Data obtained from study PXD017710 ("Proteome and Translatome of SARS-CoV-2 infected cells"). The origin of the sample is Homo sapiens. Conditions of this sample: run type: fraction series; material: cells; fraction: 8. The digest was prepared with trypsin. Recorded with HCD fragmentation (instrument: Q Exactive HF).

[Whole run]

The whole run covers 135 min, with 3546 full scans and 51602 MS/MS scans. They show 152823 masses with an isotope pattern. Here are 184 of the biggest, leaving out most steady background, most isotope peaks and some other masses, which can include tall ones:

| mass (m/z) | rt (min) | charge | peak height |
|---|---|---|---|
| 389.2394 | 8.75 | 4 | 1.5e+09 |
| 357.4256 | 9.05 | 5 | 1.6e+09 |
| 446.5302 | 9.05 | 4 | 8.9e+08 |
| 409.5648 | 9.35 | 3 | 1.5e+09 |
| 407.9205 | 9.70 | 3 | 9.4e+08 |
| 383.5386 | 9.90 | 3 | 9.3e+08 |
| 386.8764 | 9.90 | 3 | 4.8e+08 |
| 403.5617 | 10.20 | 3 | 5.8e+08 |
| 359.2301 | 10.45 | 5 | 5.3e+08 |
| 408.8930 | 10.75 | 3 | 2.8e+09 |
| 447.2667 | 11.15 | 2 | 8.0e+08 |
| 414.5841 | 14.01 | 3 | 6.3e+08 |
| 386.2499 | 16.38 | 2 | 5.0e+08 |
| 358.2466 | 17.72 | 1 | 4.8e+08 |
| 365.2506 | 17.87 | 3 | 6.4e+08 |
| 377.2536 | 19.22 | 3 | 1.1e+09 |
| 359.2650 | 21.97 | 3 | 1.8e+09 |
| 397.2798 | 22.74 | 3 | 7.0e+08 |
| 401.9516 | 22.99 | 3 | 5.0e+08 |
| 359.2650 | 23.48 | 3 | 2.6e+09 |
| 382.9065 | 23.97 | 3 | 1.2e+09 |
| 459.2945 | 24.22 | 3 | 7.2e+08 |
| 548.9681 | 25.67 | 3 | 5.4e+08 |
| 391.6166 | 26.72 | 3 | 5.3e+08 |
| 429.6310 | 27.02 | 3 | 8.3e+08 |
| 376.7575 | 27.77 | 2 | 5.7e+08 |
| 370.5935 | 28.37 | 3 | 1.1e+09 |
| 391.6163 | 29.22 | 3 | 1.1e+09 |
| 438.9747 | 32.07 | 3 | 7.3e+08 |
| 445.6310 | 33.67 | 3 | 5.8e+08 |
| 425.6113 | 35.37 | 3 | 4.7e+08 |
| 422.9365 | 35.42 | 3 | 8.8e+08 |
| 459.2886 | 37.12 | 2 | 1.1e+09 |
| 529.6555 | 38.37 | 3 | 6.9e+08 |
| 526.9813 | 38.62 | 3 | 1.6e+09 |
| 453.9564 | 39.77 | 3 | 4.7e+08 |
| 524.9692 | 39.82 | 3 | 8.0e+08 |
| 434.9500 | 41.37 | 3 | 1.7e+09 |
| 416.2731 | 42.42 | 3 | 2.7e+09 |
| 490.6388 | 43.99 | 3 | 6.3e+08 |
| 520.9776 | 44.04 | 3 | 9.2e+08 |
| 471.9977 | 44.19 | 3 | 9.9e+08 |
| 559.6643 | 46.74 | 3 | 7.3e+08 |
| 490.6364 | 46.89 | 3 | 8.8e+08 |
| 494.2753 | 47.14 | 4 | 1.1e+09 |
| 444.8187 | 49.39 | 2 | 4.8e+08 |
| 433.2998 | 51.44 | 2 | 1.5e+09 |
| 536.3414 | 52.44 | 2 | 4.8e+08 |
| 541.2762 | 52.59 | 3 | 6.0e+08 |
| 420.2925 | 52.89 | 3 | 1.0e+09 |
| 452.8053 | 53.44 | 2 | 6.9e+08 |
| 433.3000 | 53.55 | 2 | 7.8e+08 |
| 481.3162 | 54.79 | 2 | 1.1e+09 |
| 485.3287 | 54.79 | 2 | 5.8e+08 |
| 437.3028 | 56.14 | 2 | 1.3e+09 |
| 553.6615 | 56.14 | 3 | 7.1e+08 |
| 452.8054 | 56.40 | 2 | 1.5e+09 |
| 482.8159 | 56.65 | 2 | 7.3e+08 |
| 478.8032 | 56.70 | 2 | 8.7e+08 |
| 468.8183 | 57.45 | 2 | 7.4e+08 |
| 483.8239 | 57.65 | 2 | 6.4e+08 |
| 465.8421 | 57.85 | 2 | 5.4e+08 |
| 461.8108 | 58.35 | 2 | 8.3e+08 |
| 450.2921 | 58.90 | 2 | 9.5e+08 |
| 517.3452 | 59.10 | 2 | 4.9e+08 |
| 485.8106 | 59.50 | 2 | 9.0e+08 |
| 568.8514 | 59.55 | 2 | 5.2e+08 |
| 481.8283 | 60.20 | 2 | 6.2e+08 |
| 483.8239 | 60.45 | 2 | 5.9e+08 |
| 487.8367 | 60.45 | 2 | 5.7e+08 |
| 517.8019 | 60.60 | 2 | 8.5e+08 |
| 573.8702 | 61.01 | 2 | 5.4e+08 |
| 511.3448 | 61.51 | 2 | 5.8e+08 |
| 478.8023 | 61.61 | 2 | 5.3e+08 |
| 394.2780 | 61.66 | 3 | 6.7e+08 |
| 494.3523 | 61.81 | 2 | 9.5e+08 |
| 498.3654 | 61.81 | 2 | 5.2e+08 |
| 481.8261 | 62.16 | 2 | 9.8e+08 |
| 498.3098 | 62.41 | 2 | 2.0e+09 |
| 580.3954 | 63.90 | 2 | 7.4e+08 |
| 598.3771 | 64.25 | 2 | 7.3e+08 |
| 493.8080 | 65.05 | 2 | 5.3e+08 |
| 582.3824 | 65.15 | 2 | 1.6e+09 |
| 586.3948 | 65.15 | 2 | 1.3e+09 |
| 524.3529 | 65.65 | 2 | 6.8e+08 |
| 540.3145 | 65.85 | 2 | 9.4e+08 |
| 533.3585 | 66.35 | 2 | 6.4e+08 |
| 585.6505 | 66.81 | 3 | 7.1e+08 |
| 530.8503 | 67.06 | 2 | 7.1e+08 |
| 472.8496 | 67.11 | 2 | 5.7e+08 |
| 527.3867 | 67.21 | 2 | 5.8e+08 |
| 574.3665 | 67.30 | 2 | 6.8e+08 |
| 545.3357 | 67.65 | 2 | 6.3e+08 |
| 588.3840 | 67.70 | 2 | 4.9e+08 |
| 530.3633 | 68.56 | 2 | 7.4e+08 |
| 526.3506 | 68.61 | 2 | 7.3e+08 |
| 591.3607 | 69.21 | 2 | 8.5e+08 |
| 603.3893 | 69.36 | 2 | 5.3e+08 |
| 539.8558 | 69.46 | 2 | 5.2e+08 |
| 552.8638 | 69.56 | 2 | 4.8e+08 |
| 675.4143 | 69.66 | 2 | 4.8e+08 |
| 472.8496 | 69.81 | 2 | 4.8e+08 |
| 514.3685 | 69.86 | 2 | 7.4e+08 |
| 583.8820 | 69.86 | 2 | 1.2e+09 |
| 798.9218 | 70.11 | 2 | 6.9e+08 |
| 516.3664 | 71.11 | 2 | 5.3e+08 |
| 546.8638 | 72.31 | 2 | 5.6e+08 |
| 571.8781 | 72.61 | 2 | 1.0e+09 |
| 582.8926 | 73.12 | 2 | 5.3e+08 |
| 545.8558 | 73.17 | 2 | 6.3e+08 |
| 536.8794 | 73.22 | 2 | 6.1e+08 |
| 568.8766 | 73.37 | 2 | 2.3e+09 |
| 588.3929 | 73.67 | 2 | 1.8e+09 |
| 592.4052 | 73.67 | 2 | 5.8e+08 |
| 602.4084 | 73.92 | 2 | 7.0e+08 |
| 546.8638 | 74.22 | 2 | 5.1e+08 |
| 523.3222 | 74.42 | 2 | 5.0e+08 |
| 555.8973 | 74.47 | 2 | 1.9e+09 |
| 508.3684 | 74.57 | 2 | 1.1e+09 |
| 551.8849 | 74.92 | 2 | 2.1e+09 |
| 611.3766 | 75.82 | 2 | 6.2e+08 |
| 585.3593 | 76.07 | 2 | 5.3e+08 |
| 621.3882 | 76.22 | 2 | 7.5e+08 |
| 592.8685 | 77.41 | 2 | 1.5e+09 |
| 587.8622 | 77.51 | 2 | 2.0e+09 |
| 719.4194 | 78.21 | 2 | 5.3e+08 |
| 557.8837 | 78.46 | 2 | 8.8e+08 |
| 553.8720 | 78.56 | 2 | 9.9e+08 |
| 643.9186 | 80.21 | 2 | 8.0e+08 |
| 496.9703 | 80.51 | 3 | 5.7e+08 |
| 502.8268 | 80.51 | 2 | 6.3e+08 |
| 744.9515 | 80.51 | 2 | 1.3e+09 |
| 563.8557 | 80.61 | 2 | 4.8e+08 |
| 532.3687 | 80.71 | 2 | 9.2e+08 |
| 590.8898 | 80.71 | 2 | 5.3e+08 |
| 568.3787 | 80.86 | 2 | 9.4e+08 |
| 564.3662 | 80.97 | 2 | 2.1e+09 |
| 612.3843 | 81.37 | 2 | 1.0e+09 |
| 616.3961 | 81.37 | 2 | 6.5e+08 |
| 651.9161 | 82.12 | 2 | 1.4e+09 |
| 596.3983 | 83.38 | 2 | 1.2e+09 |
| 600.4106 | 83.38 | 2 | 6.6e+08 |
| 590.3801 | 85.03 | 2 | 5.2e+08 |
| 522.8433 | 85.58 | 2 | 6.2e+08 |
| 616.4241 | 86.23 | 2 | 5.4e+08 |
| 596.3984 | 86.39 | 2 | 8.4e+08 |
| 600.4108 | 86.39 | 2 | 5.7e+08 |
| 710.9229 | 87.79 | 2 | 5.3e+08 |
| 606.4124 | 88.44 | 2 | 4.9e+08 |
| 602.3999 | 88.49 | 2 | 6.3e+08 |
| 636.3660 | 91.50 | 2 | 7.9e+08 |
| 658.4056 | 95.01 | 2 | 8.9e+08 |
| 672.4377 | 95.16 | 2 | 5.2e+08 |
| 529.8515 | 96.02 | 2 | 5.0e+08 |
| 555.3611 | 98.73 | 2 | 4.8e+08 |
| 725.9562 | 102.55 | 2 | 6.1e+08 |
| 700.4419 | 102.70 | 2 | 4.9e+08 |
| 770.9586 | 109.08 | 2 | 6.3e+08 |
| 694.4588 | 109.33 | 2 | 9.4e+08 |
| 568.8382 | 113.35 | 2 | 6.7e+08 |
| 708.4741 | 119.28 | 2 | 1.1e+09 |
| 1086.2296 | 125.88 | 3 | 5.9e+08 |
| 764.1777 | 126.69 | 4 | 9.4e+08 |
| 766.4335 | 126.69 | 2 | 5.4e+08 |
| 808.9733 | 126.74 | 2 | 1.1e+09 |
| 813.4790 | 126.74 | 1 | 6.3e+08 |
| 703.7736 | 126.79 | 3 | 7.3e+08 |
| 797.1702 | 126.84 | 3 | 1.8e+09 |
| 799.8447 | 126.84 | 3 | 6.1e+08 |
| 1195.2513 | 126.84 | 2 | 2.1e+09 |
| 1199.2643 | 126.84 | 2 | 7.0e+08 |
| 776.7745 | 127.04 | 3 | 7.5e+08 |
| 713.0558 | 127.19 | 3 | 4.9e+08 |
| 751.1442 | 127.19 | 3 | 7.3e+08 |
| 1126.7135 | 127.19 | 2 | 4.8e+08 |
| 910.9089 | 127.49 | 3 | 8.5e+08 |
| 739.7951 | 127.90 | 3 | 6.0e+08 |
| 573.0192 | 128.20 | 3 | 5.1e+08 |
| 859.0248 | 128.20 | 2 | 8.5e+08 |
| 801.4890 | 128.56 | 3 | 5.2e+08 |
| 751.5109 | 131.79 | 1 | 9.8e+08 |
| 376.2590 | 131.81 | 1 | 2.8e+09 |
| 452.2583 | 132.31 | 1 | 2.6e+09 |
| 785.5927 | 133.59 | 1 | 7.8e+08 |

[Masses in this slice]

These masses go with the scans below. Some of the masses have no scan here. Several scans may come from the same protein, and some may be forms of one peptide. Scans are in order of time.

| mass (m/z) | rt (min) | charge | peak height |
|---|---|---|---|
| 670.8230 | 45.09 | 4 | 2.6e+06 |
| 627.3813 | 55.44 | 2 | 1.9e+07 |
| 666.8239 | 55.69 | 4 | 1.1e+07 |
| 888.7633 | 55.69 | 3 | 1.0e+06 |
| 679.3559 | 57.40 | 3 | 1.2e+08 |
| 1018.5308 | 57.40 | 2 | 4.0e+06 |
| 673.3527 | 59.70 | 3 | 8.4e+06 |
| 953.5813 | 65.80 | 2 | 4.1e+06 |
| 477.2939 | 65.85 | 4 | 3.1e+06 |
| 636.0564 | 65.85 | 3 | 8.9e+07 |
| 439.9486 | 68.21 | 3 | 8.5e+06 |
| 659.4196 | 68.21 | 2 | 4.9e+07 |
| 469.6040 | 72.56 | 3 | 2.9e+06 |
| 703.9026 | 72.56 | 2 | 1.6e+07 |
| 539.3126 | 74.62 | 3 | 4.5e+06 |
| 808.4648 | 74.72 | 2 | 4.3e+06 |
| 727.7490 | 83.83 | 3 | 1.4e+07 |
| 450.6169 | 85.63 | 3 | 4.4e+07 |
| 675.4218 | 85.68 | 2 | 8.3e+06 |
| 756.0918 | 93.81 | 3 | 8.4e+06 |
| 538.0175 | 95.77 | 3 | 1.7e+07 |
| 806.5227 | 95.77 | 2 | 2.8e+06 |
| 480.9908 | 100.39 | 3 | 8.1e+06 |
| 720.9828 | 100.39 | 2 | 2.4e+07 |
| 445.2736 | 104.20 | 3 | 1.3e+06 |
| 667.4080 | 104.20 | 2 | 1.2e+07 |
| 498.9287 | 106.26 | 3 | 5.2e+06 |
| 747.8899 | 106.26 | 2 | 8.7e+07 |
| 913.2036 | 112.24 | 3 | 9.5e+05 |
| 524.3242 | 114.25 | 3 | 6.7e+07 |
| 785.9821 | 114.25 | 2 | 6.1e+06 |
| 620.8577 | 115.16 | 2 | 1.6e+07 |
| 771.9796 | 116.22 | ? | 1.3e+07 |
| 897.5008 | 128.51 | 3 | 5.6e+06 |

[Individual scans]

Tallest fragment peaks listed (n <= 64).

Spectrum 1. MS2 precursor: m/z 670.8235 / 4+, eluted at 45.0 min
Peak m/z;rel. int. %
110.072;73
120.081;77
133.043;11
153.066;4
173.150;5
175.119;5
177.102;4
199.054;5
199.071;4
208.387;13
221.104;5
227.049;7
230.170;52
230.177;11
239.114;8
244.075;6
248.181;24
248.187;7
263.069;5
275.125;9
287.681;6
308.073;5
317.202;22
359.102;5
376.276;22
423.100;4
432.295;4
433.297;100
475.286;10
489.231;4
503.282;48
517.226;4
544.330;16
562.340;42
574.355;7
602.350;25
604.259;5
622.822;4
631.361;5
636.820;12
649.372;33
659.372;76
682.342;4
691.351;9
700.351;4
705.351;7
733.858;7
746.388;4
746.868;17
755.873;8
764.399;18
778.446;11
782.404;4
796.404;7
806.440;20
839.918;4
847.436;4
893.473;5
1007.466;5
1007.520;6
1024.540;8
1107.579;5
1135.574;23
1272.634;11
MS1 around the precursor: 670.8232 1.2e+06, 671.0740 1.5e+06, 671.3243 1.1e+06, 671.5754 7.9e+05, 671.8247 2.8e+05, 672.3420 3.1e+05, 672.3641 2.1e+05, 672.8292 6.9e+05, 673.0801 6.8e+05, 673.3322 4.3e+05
Likeliest peptide: (+229.16)-SWVGFSGGQHHTVC(+57.02)M(+15.99)DSEGK(+229.16) [firm]
From: Regulator of chromosome condensation (RCC1, P18754)
Interpreted peaks:
376.276: y1
433.297: y2
562.340: y3
649.372: y4
764.399: y5
317.202: b1
503.282: b2
602.350: b3
659.372: b4
806.440: b5
893.473: b6
1007.520: b8
1135.574: b9
1272.634: b10
636.820: b10^2
705.351: b11^2
755.873: b12^2
544.330: y3-18
631.361: y4-18
746.388: y5-18
847.436: y6-64
1007.466: y7-64
746.868: b12-18^2
796.404: b13-18^2
475.286: a2
574.355: a3
778.446: a5
1107.579: a9
221.104: int HT-18
239.114: int HT
263.069: int M(+15.99)D
275.125: int HH
308.073: int C(+57.02)M(+15.99)
423.100: int C(+57.02)M(+15.99)D
110.072: immonium H
120.081: immonium F
133.043: immonium C(cam)
230.170: intact tag

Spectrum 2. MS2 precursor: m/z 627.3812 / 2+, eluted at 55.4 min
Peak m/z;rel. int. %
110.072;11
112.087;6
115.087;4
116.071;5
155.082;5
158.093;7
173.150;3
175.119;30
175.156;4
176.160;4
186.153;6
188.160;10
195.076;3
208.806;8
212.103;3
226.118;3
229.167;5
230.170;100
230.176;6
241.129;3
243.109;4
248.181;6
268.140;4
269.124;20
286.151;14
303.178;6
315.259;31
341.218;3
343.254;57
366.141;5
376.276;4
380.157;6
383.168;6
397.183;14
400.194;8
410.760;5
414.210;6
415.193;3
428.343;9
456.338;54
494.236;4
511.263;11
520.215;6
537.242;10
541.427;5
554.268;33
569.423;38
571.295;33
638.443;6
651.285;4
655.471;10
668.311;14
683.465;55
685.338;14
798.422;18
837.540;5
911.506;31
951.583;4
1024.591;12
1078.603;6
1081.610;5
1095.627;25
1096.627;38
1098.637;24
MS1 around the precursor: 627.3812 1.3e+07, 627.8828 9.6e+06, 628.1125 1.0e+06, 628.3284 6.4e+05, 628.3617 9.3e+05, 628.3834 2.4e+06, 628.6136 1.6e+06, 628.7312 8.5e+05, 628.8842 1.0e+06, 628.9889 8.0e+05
Likeliest peptide: (+229.16)-LLLNPGNQR [firm]
From: Tyrosine-protein kinase Yes (YES1, P07947)
Interpreted peaks:
175.119: y1
303.178: y2
571.295: y5
286.151: y5^2
685.338: y6
798.422: y7
911.506: y8
343.254: b1
456.338: b2
569.423: b3
683.465: b4
837.540: b6
951.583: b7
158.093: y1-17
400.194: y3-17
554.268: y5-17
668.311: y6-17
315.259: a1
428.343: a2
541.427: a3
655.471: a4
155.082: int PG
212.103: int NP
243.109: int NQ
269.124: int NPG
341.218: int LLN
383.168: int NPGN
397.183: int PGNQ
112.087: immonium R-17
230.170: intact tag

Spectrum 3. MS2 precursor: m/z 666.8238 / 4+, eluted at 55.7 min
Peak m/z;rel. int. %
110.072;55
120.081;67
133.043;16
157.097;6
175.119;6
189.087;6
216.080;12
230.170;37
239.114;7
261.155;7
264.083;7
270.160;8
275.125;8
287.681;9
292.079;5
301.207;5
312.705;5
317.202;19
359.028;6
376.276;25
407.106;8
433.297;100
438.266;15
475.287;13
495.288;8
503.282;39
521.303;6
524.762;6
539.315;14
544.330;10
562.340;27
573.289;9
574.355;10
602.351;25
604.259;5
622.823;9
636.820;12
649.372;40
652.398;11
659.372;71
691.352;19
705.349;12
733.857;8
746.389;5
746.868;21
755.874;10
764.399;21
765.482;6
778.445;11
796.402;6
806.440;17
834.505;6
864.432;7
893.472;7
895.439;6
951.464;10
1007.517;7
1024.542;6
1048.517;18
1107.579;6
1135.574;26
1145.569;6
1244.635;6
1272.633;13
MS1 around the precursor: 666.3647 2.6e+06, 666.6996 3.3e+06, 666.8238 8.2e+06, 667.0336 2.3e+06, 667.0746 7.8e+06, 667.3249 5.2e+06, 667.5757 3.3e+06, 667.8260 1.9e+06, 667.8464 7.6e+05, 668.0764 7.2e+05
Compared with scan 1, this peptide measures about 16.00 Da lighter. Shared peaks include that scan's b10^2, b11^2, b12^2, y1, y2, y3, y4 and y5.
Likeliest peptide: (+229.16)-SWVGFSGGQHHTVC(+57.02)MDSEGK(+229.16) [firm]
From: Regulator of chromosome condensation (RCC1, P18754)
Interpreted peaks:
376.276: y1
433.297: y2
562.340: y3
649.372: y4
764.399: y5
895.439: y6
317.202: b1
503.282: b2
602.351: b3
659.372: b4
806.440: b5
893.472: b6
1007.517: b8
1135.574: b9
1272.633: b10
636.820: b10^2
705.349: b11^2
755.874: b12^2
544.330: y3-18
746.389: y5-18
746.868: b12-18^2
796.402: b13-18^2
475.287: a2
574.355: a3
778.445: a5
1107.579: a9
1244.635: a10
157.097: int VG
239.114: int HT
264.083: int C(+57.02)M-28
275.125: int HH
292.079: int C(+57.02)M
407.106: int C(+57.02)MD
110.072: immonium H
120.081: immonium F
133.043: immonium C(cam)
230.170: intact tag
Probably mixed in: (+229.16)-AHTLLSPPSANNATFAR [z=3] - y1 175.119, b2 438.266, b3 539.315, b4 652.398, b5 765.482, y8 864.432, y9 951.464, y10 1048.517, y11 1145.569

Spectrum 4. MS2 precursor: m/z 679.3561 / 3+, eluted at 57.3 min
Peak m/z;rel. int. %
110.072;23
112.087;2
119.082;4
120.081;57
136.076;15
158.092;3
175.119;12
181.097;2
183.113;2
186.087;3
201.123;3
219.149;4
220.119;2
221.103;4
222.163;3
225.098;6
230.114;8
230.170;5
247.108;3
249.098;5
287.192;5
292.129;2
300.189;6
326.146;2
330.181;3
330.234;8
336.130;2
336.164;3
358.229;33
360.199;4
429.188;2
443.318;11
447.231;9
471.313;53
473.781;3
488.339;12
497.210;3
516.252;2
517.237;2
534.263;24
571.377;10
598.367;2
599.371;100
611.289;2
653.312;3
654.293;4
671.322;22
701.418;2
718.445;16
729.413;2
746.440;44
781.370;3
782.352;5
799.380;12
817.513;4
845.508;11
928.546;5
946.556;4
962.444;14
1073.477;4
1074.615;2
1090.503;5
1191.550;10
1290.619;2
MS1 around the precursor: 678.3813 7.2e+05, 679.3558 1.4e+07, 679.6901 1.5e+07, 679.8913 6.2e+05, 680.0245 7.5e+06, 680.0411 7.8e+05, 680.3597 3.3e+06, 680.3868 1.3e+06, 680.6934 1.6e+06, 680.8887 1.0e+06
Likeliest peptide: (+229.16)-GAIQFVTQYQHSSGQR [firm]
From: Protein transport protein Sec23A (SEC23A, Q15436)
Interpreted peaks:
175.119: y1
360.199: y3
447.231: y4
534.263: y5
671.322: y6
336.164: y6^2
799.380: y7
962.444: y8
1090.503: y9
1191.550: y10
1290.619: y11
287.192: b1
358.229: b2
471.313: b3
599.371: b4
746.440: b5
845.508: b6
946.556: b7
1074.615: b8
158.092: y1-17
516.252: y5-18
517.237: y5-17
653.312: y6-18
654.293: y6-17
781.370: y7-18
782.352: y7-17
1073.477: y9-17
729.413: b5-17
928.546: b7-18
330.234: a2
443.318: a3
571.377: a4
718.445: a5
817.513: a6
183.113: int VT-18
186.087: int GQ
201.123: int VT
225.098: int HS
230.114: int TQ
292.129: int QY
429.188: int YQH
110.072: immonium H
112.087: immonium R-17
120.081: immonium F
136.076: immonium Y
230.170: intact tag

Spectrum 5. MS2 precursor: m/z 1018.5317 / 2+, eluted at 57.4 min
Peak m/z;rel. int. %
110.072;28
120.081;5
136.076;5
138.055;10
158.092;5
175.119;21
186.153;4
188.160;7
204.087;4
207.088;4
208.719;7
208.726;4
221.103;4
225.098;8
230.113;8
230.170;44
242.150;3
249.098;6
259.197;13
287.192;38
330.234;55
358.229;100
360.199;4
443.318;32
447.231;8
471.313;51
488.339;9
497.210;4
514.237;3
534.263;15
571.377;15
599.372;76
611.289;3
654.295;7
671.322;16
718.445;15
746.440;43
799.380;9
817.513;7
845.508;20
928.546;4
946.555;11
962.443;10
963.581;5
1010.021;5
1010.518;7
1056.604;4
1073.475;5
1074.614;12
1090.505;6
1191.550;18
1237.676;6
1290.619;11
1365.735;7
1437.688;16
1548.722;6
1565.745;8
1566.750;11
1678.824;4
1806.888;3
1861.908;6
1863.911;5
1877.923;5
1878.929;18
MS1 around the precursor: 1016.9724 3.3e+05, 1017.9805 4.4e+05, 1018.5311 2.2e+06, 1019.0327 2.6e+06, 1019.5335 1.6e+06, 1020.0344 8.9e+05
The same neutral mass as scan 4, in a different charge state and at about the same time. Shared peaks include that scan's y4, y5, y6, y7, y8, y9, y10 and y11.
Likeliest peptide: (+229.16)-GAIQFVTQYQHSSGQR [firm]
From: Protein transport protein Sec23A (SEC23A, Q15436)
Interpreted peaks:
175.119: y1
360.199: y3
447.231: y4
534.263: y5
671.322: y6
799.380: y7
962.443: y8
1090.505: y9
1191.550: y10
1290.619: y11
1437.688: y12
1565.745: y13
1678.824: y14
287.192: b1
358.229: b2
471.313: b3
599.372: b4
746.440: b5
845.508: b6
946.555: b7
1074.614: b8
1237.676: b9
1365.735: b10
158.092: y1-17
654.295: y6-17
1073.475: y9-17
1548.722: y13-17
928.546: b7-18
1056.604: b8-18
259.197: a1
330.234: a2
443.318: a3
571.377: a4
718.445: a5
817.513: a6
1010.021: precursor-17^2
207.088: int HS-18
225.098: int HS
230.113: int TQ
242.150: int IQ
110.072: immonium H
120.081: immonium F
136.076: immonium Y
230.170: intact tag
1010.518: precursor-17^2 M+1
1566.750: y13 M+1

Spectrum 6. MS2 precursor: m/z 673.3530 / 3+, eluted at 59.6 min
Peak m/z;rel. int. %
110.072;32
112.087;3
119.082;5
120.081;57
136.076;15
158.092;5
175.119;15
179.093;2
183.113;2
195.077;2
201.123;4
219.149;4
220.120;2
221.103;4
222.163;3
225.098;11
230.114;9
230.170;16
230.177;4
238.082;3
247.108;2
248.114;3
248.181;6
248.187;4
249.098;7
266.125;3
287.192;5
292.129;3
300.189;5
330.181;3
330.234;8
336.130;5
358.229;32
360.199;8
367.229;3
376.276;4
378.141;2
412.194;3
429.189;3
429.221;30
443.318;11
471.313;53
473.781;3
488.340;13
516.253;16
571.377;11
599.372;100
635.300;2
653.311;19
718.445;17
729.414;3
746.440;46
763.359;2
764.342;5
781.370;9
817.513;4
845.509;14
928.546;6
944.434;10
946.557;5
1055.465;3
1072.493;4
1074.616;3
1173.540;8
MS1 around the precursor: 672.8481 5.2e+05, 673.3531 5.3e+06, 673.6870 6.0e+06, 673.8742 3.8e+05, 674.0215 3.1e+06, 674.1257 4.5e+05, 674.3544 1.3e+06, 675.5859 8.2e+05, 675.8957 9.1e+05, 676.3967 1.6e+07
Compared with scan 4, this peptide measures about 18.01 Da lighter. Recurring here: scan 4's b3, b4, b5, b6, b7, b8, y1 and y3. Moved by the same mass: scan 4's y4 to 429.221, y5 to 516.253, y6 to 653.311, y7 to 781.370, y8 to 944.434.
Likeliest peptide: (+229.16)-GAIQFVTQYQHSS(-18.01)GQR [good]
From: Protein transport protein Sec23A (SEC23A, Q15436)
Interpreted peaks:
175.119: y1
360.199: y3
429.221: y4
516.253: y5
653.311: y6
781.370: y7
944.434: y8
1072.493: y9
1173.540: y10
287.192: b1
358.229: b2
471.313: b3
599.372: b4
746.440: b5
845.509: b6
946.557: b7
1074.616: b8
158.092: y1-17
412.194: y4-17
635.300: y6-18
763.359: y7-18
764.342: y7-17
1055.465: y9-17
729.414: b5-17
928.546: b7-18
330.234: a2
443.318: a3
571.377: a4
718.445: a5
817.513: a6
183.113: int VT-18
201.123: int VT
225.098: int HS
230.114: int TQ
266.125: int QH
292.129: int QY
429.189: int YQH
110.072: immonium H
112.087: immonium R-17
120.081: immonium F
136.076: immonium Y
230.170: intact tag

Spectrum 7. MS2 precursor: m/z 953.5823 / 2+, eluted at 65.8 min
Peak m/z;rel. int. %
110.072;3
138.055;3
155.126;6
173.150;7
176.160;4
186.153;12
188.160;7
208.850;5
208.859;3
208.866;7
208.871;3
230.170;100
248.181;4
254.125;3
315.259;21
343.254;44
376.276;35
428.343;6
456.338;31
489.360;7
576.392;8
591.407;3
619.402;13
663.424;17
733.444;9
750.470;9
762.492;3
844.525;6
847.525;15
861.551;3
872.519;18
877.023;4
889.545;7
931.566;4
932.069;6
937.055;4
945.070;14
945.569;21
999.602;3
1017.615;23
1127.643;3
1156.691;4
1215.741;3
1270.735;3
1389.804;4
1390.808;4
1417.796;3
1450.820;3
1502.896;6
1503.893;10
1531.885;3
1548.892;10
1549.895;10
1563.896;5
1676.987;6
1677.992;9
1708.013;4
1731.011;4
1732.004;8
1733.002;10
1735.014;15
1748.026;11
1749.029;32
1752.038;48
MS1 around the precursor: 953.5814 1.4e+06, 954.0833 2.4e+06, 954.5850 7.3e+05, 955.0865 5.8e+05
Likeliest peptide: (+229.16)-LLYNRPGTVSSLK(+229.16) [firm]
From: Protein DEK (DEK, P35659)
Interpreted peaks:
376.276: y1
489.360: y2
576.392: y3
663.424: y4
762.492: y5
1017.615: y8
1450.820: y11
1563.896: y12
343.254: b1
456.338: b2
619.402: b3
733.444: b4
889.545: b5
1417.796: b11
999.602: y8-18
1156.691: y9-17
1270.735: y10-17
872.519: b5-17
1127.643: b8-17
315.259: a1
428.343: a2
591.407: a3
861.551: a5
1389.804: a11
945.070: precursor-17^2
230.170: intact tag
945.569: precursor-17^2 M+1
1390.808: a11 M+1

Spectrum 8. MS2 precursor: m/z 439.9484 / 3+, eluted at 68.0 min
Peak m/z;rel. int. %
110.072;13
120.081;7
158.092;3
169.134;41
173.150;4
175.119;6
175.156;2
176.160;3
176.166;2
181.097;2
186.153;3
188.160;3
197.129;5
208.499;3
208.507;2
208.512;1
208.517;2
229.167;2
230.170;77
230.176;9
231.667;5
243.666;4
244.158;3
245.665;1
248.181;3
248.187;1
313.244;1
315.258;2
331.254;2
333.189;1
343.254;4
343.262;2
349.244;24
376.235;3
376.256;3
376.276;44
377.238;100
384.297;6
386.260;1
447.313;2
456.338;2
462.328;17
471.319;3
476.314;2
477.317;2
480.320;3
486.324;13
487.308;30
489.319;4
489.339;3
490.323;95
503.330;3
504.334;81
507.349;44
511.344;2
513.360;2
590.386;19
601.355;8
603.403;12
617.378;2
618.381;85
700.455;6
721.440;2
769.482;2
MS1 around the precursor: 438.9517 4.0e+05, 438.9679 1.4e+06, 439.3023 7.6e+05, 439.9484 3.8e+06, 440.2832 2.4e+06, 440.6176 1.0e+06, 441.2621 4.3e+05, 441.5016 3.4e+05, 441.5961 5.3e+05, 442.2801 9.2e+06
Likeliest peptide: (+229.16)-FLQPVQK(+229.16) [firm]
From: Protein transport protein Sec23A (SEC23A, Q15436)
Interpreted peaks:
376.276: y1
504.334: y2
603.403: y3
700.455: y4
377.238: b1
490.323: b2
618.381: b3
486.324: y2-18
487.308: y2-17
244.158: y2-17^2
601.355: b3-17
349.244: a1
462.328: a2
590.386: a3
169.134: int PV-28
197.129: int PV
120.081: immonium F
230.170: intact tag

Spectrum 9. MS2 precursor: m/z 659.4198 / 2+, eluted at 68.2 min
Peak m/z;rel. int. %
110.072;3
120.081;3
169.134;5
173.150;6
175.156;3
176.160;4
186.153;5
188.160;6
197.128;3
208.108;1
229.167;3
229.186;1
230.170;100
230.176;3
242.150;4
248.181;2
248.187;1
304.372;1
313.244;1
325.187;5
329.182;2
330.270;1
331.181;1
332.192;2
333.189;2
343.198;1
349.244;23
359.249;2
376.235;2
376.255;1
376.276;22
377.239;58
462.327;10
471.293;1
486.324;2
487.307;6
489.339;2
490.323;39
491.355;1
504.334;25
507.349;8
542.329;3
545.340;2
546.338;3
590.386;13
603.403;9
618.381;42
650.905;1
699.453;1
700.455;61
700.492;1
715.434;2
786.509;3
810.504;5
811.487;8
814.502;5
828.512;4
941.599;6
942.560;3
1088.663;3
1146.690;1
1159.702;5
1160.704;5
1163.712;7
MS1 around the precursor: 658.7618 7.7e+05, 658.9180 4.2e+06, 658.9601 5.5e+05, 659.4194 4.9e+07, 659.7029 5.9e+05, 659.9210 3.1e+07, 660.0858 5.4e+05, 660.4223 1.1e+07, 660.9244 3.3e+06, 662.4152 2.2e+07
The same neutral mass as scan 8, at another charge and at about the same time. The peaks in common include scan 8's b1, b2, b3, y1, y2, y3 and y4.
Likeliest peptide: (+229.16)-FLQPVQK(+229.16) [firm]
From: Protein transport protein Sec23A (SEC23A, Q15436)
Interpreted peaks:
376.276: y1
504.334: y2
603.403: y3
700.455: y4
828.512: y5
941.599: y6
377.239: b1
490.323: b2
618.381: b3
715.434: b4
814.502: b5
942.560: b6
359.249: y1-17
486.324: y2-18
487.307: y2-17
811.487: y5-17
349.244: a1
462.327: a2
590.386: a3
786.509: a5
650.905: precursor-17^2
169.134: int PV-28
197.128: int PV
242.150: int LQ
325.187: int QPV
120.081: immonium F
230.170: intact tag

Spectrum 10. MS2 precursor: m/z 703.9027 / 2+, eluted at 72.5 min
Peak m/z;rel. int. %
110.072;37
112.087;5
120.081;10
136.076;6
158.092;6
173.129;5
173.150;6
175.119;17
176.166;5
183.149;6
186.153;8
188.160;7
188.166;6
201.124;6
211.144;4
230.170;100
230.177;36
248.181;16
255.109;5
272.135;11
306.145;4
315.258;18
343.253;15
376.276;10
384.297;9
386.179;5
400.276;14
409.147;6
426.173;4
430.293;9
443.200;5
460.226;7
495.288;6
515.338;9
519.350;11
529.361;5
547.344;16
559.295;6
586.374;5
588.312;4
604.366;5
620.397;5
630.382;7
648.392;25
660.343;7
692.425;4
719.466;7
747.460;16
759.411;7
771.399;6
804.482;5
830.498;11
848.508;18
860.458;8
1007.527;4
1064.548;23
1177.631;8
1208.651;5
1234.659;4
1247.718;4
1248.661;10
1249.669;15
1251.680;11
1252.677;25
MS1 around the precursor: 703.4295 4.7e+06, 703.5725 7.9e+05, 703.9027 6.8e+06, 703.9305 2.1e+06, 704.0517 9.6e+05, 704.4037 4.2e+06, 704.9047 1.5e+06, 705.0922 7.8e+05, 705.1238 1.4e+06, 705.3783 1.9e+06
Likeliest peptide: (+229.16)-LGFTVTVGNNR [firm]
From: Tripeptidyl-peptidase 2 (TPP2, P29144)
Interpreted peaks:
175.119: y1
460.226: y4
559.295: y5
660.343: y6
759.411: y7
860.458: y8
1007.527: y9
1064.548: y10
343.253: b1
400.276: b2
547.344: b3
648.392: b4
747.460: b5
848.508: b6
158.092: y1-17
272.135: y2-17
386.179: y3-17
443.200: y4-17
630.382: b4-18
830.498: b6-18
315.258: a1
519.350: a3
620.397: a4
719.466: a5
306.145: int GFT
112.087: immonium R-17
120.081: immonium F
230.170: intact tag

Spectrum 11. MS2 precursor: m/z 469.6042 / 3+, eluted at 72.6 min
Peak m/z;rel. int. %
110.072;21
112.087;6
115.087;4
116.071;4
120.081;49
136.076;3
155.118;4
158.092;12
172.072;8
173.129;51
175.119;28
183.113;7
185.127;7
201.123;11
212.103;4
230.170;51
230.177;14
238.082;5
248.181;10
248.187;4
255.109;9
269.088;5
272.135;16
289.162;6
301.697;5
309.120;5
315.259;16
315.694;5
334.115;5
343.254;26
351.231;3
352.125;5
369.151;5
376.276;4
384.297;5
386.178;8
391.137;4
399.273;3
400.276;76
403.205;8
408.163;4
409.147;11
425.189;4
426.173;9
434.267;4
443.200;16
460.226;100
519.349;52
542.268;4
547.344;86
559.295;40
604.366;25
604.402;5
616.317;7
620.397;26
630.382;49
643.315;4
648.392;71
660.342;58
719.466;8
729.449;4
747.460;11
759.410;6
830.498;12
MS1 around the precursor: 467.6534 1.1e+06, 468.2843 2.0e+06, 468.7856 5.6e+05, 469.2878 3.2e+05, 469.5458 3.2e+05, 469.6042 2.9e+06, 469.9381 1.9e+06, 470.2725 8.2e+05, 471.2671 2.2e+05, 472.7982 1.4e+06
Same neutral mass as scan 10, in a different charge state and at about the same time. Recurring here: that scan's b3, b4, b5, y1, y4, y5, y6 and y7.
Likeliest peptide: (+229.16)-LGFTVTVGNNR [firm]
From: Tripeptidyl-peptidase 2 (TPP2, P29144)
Interpreted peaks:
175.119: y1
289.162: y2
403.205: y3
460.226: y4
559.295: y5
660.342: y6
759.410: y7
343.254: b1
400.276: b2
547.344: b3
648.392: b4
747.460: b5
158.092: y1-17
272.135: y2-17
386.178: y3-17
443.200: y4-17
542.268: y5-17
643.315: y6-17
630.382: b4-18
729.449: b5-18
830.498: b6-18
315.259: a1
519.349: a3
620.397: a4
719.466: a5
172.072: int GN
173.129: int TV-28
183.113: int TV-18
201.123: int TV
112.087: immonium R-17
120.081: immonium F
230.170: intact tag

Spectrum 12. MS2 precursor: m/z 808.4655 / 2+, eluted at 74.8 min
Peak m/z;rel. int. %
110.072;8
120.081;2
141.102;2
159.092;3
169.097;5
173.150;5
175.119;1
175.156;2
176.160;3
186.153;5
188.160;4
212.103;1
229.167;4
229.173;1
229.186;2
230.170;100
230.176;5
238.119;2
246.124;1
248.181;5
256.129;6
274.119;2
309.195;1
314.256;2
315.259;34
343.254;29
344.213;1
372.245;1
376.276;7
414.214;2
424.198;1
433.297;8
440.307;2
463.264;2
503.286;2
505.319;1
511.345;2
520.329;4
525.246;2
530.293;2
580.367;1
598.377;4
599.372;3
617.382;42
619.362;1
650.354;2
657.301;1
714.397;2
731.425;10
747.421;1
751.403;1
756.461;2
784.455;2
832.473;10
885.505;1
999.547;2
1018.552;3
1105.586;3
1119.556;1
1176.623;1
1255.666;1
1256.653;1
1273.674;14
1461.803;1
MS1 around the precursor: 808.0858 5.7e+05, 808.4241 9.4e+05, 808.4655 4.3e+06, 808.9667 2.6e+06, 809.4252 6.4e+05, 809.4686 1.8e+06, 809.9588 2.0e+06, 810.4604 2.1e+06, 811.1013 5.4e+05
Likeliest peptide: (+229.16)-IPASWTNPSGK(+229.16) [firm]
From: Tripeptidyl-peptidase 2 (TPP2, P29144)
Interpreted peaks:
376.276: y1
433.297: y2
520.329: y3
617.382: y4
731.425: y5
832.473: y6
1018.552: y7
1105.586: y8
1176.623: y9
1273.674: y10
343.254: b1
440.307: b2
511.345: b3
598.377: b4
784.455: b5
885.505: b6
999.547: b7
599.372: y4-18
714.397: y5-17
1255.666: y10-18
1256.653: y10-17
580.367: b4-18
315.259: a1
756.461: a5
141.102: int PA-28
169.097: int PA
212.103: int NP
238.119: int PAS-18
246.124: int SW-28
256.129: int PAS
274.119: int SW
657.301: int PASWTN
159.092: immonium W
230.170: intact tag

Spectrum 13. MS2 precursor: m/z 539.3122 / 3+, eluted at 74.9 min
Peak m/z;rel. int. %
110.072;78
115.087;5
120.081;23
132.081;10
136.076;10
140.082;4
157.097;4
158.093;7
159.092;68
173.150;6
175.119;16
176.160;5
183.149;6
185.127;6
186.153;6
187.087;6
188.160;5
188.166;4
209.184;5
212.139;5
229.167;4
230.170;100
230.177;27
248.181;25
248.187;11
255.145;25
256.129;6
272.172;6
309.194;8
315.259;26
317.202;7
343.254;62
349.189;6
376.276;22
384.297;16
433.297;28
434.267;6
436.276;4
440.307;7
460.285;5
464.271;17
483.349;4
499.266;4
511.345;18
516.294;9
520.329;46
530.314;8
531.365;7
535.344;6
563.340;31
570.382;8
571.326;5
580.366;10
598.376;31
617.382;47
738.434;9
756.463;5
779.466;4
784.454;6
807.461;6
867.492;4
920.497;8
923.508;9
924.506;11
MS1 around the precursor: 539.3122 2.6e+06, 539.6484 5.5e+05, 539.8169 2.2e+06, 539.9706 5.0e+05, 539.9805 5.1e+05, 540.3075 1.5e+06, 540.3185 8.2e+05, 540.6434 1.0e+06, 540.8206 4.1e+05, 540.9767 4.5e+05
Same neutral mass as scan 12, at another charge and at about the same time. Recurring here: scan 12's b2, b3, b4, b5, y1, y2, y3 and y4.
Likeliest peptide: (+229.16)-IPASWTNPSGK(+229.16) [firm]
From: Tripeptidyl-peptidase 2 (TPP2, P29144)
Interpreted peaks:
376.276: y1
433.297: y2
520.329: y3
617.382: y4
309.194: y4^2
343.254: b1
440.307: b2
511.345: b3
598.376: b4
784.454: b5
580.366: b4-18
867.492: b6-18
315.259: a1
483.349: a3
570.382: a4
756.463: a5
256.129: int PAS
159.092: immonium W
230.170: intact tag

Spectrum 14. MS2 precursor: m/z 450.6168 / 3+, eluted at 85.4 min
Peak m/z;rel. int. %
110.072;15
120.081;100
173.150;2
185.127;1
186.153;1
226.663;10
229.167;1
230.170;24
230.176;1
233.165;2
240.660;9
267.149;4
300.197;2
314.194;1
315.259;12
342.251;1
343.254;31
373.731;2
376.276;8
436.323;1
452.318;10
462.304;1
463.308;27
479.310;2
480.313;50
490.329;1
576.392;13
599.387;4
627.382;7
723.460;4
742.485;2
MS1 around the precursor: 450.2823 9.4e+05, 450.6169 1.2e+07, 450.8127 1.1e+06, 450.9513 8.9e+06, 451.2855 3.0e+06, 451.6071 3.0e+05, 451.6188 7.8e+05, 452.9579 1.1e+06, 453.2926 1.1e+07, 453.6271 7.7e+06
Likeliest peptide: (+229.16)-IHFFLSK(+229.16) [firm]
From: Protein DEK (DEK, P35659)
Interpreted peaks:
376.276: y1
463.308: y2
576.392: y3
723.460: y4
343.254: b1
480.313: b2
240.660: b2^2
627.382: b3
314.194: b3^2
462.304: b2-18
315.259: a1
452.318: a2
599.387: a3
110.072: immonium H
120.081: immonium F
230.170: intact tag

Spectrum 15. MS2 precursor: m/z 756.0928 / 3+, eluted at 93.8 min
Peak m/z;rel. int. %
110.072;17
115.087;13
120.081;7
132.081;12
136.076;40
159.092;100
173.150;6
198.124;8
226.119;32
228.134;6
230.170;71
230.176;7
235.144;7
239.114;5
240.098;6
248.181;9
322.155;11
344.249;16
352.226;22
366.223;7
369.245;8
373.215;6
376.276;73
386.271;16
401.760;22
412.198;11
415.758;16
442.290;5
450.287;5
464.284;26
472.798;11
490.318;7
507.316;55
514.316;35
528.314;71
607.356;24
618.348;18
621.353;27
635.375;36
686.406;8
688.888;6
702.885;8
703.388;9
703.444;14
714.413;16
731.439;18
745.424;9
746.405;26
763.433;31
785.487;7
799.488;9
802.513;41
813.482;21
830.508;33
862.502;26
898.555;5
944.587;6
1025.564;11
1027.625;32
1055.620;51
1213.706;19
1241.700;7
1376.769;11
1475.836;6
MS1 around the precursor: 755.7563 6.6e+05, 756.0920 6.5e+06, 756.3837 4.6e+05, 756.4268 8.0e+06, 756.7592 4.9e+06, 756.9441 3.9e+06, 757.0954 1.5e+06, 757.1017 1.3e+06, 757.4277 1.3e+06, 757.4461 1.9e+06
Likeliest peptide: (+229.16)-RPTFVPQWYVQQMK(+229.16) [firm]
From: Zinc finger CCCH-type antiviral protein 1 (ZC3HAV1, Q7Z2W4)
Interpreted peaks:
376.276: y1
507.316: y2
635.375: y3
763.433: y4
862.502: y5
1025.564: y6
386.271: b1
731.439: b4
366.223: b4^2
830.508: b5
415.758: b5^2
464.284: b6^2
1055.620: b7
528.314: b7^2
1241.700: b8
621.353: b8^2
702.885: b9^2
618.348: y3-17
745.424: y4-18
746.405: y4-17
714.413: b4-17
813.482: b5-17
703.444: a4
802.513: a5
1027.625: a7
1213.706: a8
198.124: int PQ-28
226.119: int PQ
228.134: int VQ
412.198: int PQW
120.081: immonium F
136.076: immonium Y
159.092: immonium W
230.170: intact tag
703.388: b9^2 M+1

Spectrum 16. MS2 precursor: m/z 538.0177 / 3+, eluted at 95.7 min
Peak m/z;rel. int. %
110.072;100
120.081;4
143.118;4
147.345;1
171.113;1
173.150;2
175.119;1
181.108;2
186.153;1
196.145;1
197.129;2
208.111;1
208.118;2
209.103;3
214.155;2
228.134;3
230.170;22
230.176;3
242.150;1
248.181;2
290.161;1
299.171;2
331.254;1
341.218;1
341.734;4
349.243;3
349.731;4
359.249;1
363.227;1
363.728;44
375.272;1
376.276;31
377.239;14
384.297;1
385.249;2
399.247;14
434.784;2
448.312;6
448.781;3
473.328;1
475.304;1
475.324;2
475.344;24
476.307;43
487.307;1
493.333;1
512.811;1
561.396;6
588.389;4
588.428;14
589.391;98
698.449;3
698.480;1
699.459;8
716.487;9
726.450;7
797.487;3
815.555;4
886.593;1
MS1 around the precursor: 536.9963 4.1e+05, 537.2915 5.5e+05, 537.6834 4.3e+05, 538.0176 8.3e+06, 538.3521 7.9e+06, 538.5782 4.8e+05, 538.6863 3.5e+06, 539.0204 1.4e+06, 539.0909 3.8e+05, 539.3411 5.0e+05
Likeliest peptide: (+229.16)-FVLHAVQLVK(+229.16) [firm]
From: Tripeptidyl-peptidase 2 (TPP2, P29144)
Interpreted peaks:
376.276: y1
475.344: y2
588.428: y3
716.487: y4
815.555: y5
886.593: y6
377.239: b1
476.307: b2
589.391: b3
726.450: b4
363.728: b4^2
797.487: b5
399.247: b5^2
448.781: b6^2
512.811: b7^2
359.249: y1-17
698.480: y4-18
699.459: y4-17
349.243: a1
448.312: a2
561.396: a3
143.118: int AV-28
171.113: int AV
181.108: int HA-28
209.103: int HA
214.155: int QL-28
228.134: int VQ
242.150: int QL
299.171: int AVQ
341.218: int VQL
110.072: immonium H
120.081: immonium F
230.170: intact tag

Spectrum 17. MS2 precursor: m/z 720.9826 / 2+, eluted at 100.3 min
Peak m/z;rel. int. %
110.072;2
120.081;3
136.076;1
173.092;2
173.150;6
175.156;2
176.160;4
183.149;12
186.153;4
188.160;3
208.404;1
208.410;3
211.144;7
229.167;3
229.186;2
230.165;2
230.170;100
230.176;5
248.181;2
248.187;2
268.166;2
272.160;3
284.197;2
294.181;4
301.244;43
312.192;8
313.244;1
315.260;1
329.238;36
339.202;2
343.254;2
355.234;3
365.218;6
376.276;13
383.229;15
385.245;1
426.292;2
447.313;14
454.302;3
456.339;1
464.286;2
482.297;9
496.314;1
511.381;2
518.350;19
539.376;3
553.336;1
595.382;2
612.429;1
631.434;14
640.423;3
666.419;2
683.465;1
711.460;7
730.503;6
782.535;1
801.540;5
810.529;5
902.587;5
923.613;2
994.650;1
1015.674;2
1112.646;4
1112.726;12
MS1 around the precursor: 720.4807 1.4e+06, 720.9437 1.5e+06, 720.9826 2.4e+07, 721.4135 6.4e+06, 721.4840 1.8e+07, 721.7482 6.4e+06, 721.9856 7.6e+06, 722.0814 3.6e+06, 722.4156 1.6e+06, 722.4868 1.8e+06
Likeliest peptide: (+229.16)-VPITAVIAAK(+229.16) [firm]
From: Tripeptidyl-peptidase 2 (TPP2, P29144)
Interpreted peaks:
376.276: y1
447.313: y2
518.350: y3
631.434: y4
730.503: y5
801.540: y6
902.587: y7
1015.674: y8
1112.726: y9
329.238: b1
426.292: b2
539.376: b3
640.423: b4
711.460: b5
810.529: b6
923.613: b7
994.650: b8
301.244: a1
511.381: a3
612.429: a4
683.465: a5
782.535: a6
173.092: int TA
183.149: int PI-28
211.144: int PI
272.160: int TAV
284.197: int AVI
294.181: int PIT-18
312.192: int PIT
355.234: int AVIA
383.229: int PITA
385.245: int ITAV
482.297: int PITAV
595.382: int PITAVI
230.170: intact tag

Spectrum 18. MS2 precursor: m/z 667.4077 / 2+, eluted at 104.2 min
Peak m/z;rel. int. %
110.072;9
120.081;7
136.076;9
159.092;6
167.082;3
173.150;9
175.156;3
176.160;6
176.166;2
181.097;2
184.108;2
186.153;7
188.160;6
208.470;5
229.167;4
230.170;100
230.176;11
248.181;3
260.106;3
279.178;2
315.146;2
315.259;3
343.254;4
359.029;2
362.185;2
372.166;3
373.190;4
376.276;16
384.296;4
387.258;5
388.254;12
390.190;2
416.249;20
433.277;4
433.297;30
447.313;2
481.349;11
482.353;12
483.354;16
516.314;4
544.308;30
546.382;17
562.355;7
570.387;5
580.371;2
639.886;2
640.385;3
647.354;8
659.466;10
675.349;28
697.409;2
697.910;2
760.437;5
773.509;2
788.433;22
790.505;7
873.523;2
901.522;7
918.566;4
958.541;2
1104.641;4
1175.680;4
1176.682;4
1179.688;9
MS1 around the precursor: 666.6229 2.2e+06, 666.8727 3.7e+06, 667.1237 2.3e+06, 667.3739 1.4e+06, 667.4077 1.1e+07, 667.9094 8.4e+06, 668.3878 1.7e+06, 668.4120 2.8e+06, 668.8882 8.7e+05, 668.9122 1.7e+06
Likeliest peptide: (+229.16)-WQMLIGK(+229.16) [firm]
From: Zinc finger CCCH-type antiviral protein 1 (ZC3HAV1, Q7Z2W4)
Interpreted peaks:
376.276: y1
433.297: y2
546.382: y3
659.466: y4
790.505: y5
918.566: y6
416.249: b1
544.308: b2
675.349: b3
788.433: b4
901.522: b5
958.541: b6
388.254: a1
516.314: a2
647.354: a3
760.437: a4
873.523: a5
260.106: int QM
373.190: int QML
159.092: immonium W
230.170: intact tag

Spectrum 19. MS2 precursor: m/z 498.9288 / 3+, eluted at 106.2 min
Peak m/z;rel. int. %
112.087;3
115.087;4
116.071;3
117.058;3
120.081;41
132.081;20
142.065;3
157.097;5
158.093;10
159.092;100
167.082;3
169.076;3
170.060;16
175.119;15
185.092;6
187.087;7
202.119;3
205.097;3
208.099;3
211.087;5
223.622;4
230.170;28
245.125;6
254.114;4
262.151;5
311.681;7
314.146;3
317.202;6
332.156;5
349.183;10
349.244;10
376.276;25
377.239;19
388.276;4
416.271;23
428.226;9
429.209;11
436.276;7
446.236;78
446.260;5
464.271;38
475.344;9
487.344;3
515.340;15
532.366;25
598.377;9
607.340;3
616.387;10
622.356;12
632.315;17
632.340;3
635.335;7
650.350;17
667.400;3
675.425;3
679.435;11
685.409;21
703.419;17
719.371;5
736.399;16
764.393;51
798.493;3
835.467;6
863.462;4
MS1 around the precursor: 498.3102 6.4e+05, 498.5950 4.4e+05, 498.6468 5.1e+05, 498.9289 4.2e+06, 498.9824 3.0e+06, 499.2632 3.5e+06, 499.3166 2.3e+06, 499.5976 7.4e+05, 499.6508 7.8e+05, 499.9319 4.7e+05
Likeliest peptide: (+229.16)-FSWNVWPSSR [firm]
From: Protein transport protein Sec23A (SEC23A, Q15436) (or a close relative)
Interpreted peaks:
175.119: y1
262.151: y2
349.183: y3
446.236: y4
223.622: y4^2
632.315: y5
377.239: b1
464.271: b2
650.350: b3
764.393: b4
863.462: b5
158.093: y1-17
245.125: y2-17
332.156: y3-17
428.226: y4-18
429.209: y4-17
446.260: b2-18
632.340: b3-18
349.244: a1
436.276: a2
622.356: a3
736.399: a4
835.467: a5
157.097: int PS-28
167.082: int PS-18
185.092: int PS
112.087: immonium R-17
120.081: immonium F
159.092: immonium W
230.170: intact tag
Probably mixed in: (+229.16)-SVVTSIFGVK(+229.16) [z=3] - y1 376.276, b2 416.271, y2 475.344, b3 515.340, y3 532.366, b4 616.387, y4 679.435, b5 703.419

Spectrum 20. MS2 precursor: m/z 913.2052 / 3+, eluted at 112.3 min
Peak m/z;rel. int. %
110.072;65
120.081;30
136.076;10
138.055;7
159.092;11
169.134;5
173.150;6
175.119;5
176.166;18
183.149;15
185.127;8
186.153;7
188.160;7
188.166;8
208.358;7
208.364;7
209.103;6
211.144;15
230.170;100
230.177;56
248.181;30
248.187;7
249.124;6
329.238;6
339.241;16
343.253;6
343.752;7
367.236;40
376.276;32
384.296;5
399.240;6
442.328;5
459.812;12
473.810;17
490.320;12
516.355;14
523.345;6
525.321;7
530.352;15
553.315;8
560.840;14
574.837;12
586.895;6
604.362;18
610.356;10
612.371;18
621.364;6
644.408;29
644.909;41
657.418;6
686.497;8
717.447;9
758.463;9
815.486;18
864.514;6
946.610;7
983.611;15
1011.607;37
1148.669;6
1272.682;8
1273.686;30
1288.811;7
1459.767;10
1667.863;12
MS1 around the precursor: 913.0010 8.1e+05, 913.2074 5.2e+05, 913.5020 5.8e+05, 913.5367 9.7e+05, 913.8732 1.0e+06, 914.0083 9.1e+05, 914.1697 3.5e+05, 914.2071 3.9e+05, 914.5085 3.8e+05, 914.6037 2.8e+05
Likeliest peptide: (+229.16)-VK(+229.16)PYIIDLGSGNGTFLNNK(+229.16) [firm]
From: Smad nuclear-interacting protein 1 (SNIP1, Q8TAD8)
Interpreted peaks:
376.276: y1
490.320: y2
604.362: y3
717.447: y4
864.514: y5
329.238: b1
686.497: b2
343.752: b2^2
946.610: b4
473.810: b4^2
530.352: b5^2
586.895: b6^2
644.408: b7^2
120.081: immonium F
136.076: immonium Y
230.170: intact tag
644.909: b7^2 M+1

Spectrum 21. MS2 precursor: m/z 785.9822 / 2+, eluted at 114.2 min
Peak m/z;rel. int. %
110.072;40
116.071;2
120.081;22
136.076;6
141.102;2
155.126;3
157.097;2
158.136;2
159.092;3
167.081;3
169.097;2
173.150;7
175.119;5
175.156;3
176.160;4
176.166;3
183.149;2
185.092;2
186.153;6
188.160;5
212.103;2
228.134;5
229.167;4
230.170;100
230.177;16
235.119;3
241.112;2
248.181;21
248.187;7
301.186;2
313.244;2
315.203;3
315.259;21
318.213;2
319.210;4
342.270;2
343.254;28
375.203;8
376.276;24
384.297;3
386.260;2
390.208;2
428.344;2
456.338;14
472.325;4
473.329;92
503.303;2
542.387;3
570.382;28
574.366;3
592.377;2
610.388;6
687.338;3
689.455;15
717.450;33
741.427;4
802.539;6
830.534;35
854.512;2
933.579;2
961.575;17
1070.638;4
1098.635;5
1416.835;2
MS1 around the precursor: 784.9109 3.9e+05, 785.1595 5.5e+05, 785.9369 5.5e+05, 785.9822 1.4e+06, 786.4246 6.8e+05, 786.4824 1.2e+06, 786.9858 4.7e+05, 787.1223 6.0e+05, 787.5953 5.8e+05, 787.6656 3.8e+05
Likeliest peptide: (+229.16)-ILNFLMHPK(+229.16) [firm]
From: Protein DEK (DEK, P35659)
Interpreted peaks:
376.276: y1
473.329: y2
610.388: y3
741.427: y4
854.512: y5
343.254: b1
456.338: b2
570.382: b3
717.450: b4
830.534: b5
961.575: b6
1098.635: b7
592.377: y3-18
315.259: a1
428.344: a2
542.387: a3
689.455: a4
802.539: a5
933.579: a6
1070.638: a7
228.134: int LN
235.119: int HP
375.203: int LNF
110.072: immonium H
120.081: immonium F
230.170: intact tag

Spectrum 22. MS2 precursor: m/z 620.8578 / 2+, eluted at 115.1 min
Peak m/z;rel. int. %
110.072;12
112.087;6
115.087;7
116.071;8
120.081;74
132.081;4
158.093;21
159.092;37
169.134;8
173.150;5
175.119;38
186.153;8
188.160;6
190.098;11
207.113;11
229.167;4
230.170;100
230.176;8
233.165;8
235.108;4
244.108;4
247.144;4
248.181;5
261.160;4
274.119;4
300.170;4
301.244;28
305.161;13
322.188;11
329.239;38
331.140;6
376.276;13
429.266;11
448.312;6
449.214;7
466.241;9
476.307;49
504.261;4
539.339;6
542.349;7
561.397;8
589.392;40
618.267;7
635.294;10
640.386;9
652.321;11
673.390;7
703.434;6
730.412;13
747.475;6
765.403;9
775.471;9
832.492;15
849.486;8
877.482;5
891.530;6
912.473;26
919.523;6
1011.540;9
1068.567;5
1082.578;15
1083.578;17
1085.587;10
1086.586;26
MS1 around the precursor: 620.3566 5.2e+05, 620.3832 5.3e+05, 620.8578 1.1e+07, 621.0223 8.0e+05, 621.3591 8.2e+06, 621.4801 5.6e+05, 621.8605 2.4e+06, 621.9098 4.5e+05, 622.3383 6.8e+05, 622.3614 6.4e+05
Likeliest peptide: (+229.16)-VFLWGSFR [firm]
From: Regulator of chromosome condensation (RCC1, P18754)
Interpreted peaks:
175.119: y1
322.188: y2
466.241: y4
652.321: y5
765.403: y6
912.473: y7
329.239: b1
476.307: b2
589.392: b3
775.471: b4
832.492: b5
919.523: b6
158.093: y1-17
305.161: y2-17
449.214: y4-17
635.294: y5-17
301.244: a1
448.312: a2
561.397: a3
747.475: a4
891.530: a6
207.113: int SF-28
233.165: int FL-28
235.108: int SF
244.108: int WG
261.160: int FL
300.170: int LW
331.140: int WGS
504.261: int FLWG
112.087: immonium R-17
120.081: immonium F
159.092: immonium W
230.170: intact tag

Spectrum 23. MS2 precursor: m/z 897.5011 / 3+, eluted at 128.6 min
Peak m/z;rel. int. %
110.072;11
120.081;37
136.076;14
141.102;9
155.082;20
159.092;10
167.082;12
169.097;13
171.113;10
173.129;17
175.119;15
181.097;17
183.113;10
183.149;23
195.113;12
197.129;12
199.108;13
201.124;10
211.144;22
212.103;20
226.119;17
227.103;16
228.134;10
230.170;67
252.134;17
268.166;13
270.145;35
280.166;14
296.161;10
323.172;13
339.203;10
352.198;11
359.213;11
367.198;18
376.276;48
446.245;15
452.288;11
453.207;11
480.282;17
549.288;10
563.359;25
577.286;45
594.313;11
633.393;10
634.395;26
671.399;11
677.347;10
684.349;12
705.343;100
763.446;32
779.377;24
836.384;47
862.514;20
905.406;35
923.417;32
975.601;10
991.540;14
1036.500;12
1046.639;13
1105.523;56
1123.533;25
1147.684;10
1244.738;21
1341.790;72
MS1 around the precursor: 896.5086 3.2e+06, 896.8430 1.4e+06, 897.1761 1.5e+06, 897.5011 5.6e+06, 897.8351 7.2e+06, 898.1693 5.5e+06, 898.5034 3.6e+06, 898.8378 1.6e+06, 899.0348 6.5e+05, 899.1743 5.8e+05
Likeliest peptide: (+229.16)-ESMQMSLSLLPPTALVGLITFGR [firm]
From: Protein transport protein Sec23A (SEC23A, Q15436)
Interpreted peaks:
175.119: y1
763.446: y7
862.514: y8
975.601: y9
1046.639: y10
1147.684: y11
1244.738: y12
1341.790: y13
671.399: y13^2
359.213: b1
446.245: b2
577.286: b3
705.343: b4
836.384: b5
923.417: b6
1036.500: b7
1123.533: b8
905.406: b6-18
1105.523: b8-18
549.288: a3
677.347: a4
171.113: int GL
173.129: int SL-28
181.097: int PT-18
183.113: int SL-18
183.149: int LP-28
195.113: int PP
199.108: int PT
201.124: int SL
211.144: int LP
252.134: int PTA-18
270.145: int PTA
296.161: int PPT
367.198: int PPTA
480.282: int PPTAL
120.081: immonium F
230.170: intact tag

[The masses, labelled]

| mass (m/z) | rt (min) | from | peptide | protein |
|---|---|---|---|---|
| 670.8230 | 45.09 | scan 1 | (+229.16)-SWVGFSGGQHHTVC(+57.02)M(+15.99)DSEGK(+229.16) | RCC1 |
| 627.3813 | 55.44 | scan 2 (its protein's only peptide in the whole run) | (+229.16)-LLLNPGNQR | YES1 (rests on one peptide) |
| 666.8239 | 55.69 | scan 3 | (+229.16)-SWVGFSGGQHHTVC(+57.02)MDSEGK(+229.16) | RCC1 |
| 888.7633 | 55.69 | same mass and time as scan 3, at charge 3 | (+229.16)-SWVGFSGGQHHTVC(+57.02)MDSEGK(+229.16) | RCC1 |
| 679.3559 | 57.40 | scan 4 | (+229.16)-GAIQFVTQYQHSSGQR | SEC23A |
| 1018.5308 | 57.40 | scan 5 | (+229.16)-GAIQFVTQYQHSSGQR | SEC23A |
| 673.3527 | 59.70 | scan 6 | (+229.16)-GAIQFVTQYQHSS(-18.01)GQR | SEC23A |
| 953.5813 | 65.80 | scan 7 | (+229.16)-LLYNRPGTVSSLK(+229.16) | DEK |
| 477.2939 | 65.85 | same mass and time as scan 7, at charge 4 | (+229.16)-LLYNRPGTVSSLK(+229.16) | DEK |
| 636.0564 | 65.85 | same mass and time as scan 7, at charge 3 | (+229.16)-LLYNRPGTVSSLK(+229.16) | DEK |
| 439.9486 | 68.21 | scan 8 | (+229.16)-FLQPVQK(+229.16) | SEC23A |
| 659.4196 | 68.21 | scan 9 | (+229.16)-FLQPVQK(+229.16) | SEC23A |
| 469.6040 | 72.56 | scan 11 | (+229.16)-LGFTVTVGNNR | TPP2 |
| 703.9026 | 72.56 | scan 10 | (+229.16)-LGFTVTVGNNR | TPP2 |
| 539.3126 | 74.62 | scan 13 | (+229.16)-IPASWTNPSGK(+229.16) | TPP2 |
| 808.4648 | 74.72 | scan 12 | (+229.16)-IPASWTNPSGK(+229.16) | TPP2 |
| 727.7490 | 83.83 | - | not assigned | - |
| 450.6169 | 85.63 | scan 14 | (+229.16)-IHFFLSK(+229.16) | DEK |
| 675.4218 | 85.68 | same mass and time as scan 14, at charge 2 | (+229.16)-IHFFLSK(+229.16) | DEK |
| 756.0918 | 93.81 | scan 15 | (+229.16)-RPTFVPQWYVQQMK(+229.16) | ZC3HAV1 |
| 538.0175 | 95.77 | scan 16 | (+229.16)-FVLHAVQLVK(+229.16) | TPP2 |
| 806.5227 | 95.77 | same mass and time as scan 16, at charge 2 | (+229.16)-FVLHAVQLVK(+229.16) | TPP2 |
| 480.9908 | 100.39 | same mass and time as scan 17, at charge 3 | (+229.16)-VPITAVIAAK(+229.16) | TPP2 |
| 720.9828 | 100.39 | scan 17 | (+229.16)-VPITAVIAAK(+229.16) | TPP2 |
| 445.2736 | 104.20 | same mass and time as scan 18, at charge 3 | (+229.16)-WQMLIGK(+229.16) | ZC3HAV1 |
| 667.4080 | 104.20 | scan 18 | (+229.16)-WQMLIGK(+229.16) | ZC3HAV1 |
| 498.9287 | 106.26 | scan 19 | (+229.16)-FSWNVWPSSR | SEC23A (or a close relative) |
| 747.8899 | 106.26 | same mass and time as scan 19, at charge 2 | (+229.16)-FSWNVWPSSR | SEC23A (or a close relative) |
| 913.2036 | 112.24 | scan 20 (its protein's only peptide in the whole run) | (+229.16)-VK(+229.16)PYIIDLGSGNGTFLNNK(+229.16) | SNIP1 (rests on one peptide) |
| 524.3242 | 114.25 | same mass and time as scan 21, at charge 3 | (+229.16)-ILNFLMHPK(+229.16) | DEK |
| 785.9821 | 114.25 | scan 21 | (+229.16)-ILNFLMHPK(+229.16) | DEK |
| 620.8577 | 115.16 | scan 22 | (+229.16)-VFLWGSFR | RCC1 |
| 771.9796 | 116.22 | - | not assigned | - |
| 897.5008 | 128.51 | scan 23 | (+229.16)-ESMQMSLSLLPPTALVGLITFGR | SEC23A |

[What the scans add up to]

- Scans 1, 3 and 22: 2 peptides of Regulator of chromosome condensation (RCC1, P18754). These scans cover residues 140-147 and 295-314 of its 421 residues.
- Scans 4, 5, 6, 8, 9, 19 and 23: 4 peptides of Protein transport protein Sec23A (SEC23A, Q15436). These scans cover residues 19-28, 149-171, 229-235 and 477-492 of its 765 residues. 1 of the peptides could also come from a close relative.
- Scans 7, 14 and 21: 3 peptides of Protein DEK (DEK, P35659). These scans cover residues 94-100, 112-124 and 179-187 of its 375 residues.
- Scans 10, 11, 12, 13, 16 and 17: 4 peptides of Tripeptidyl-peptidase 2 (TPP2, P29144). These scans cover residues 99-109, 521-531, 629-638 and 688-697 of its 1249 residues.
- Scans 15 and 18: 2 peptides of Zinc finger CCCH-type antiviral protein 1 (ZC3HAV1, Q7Z2W4). These scans cover residues 538-544 and 682-695 of its 902 residues.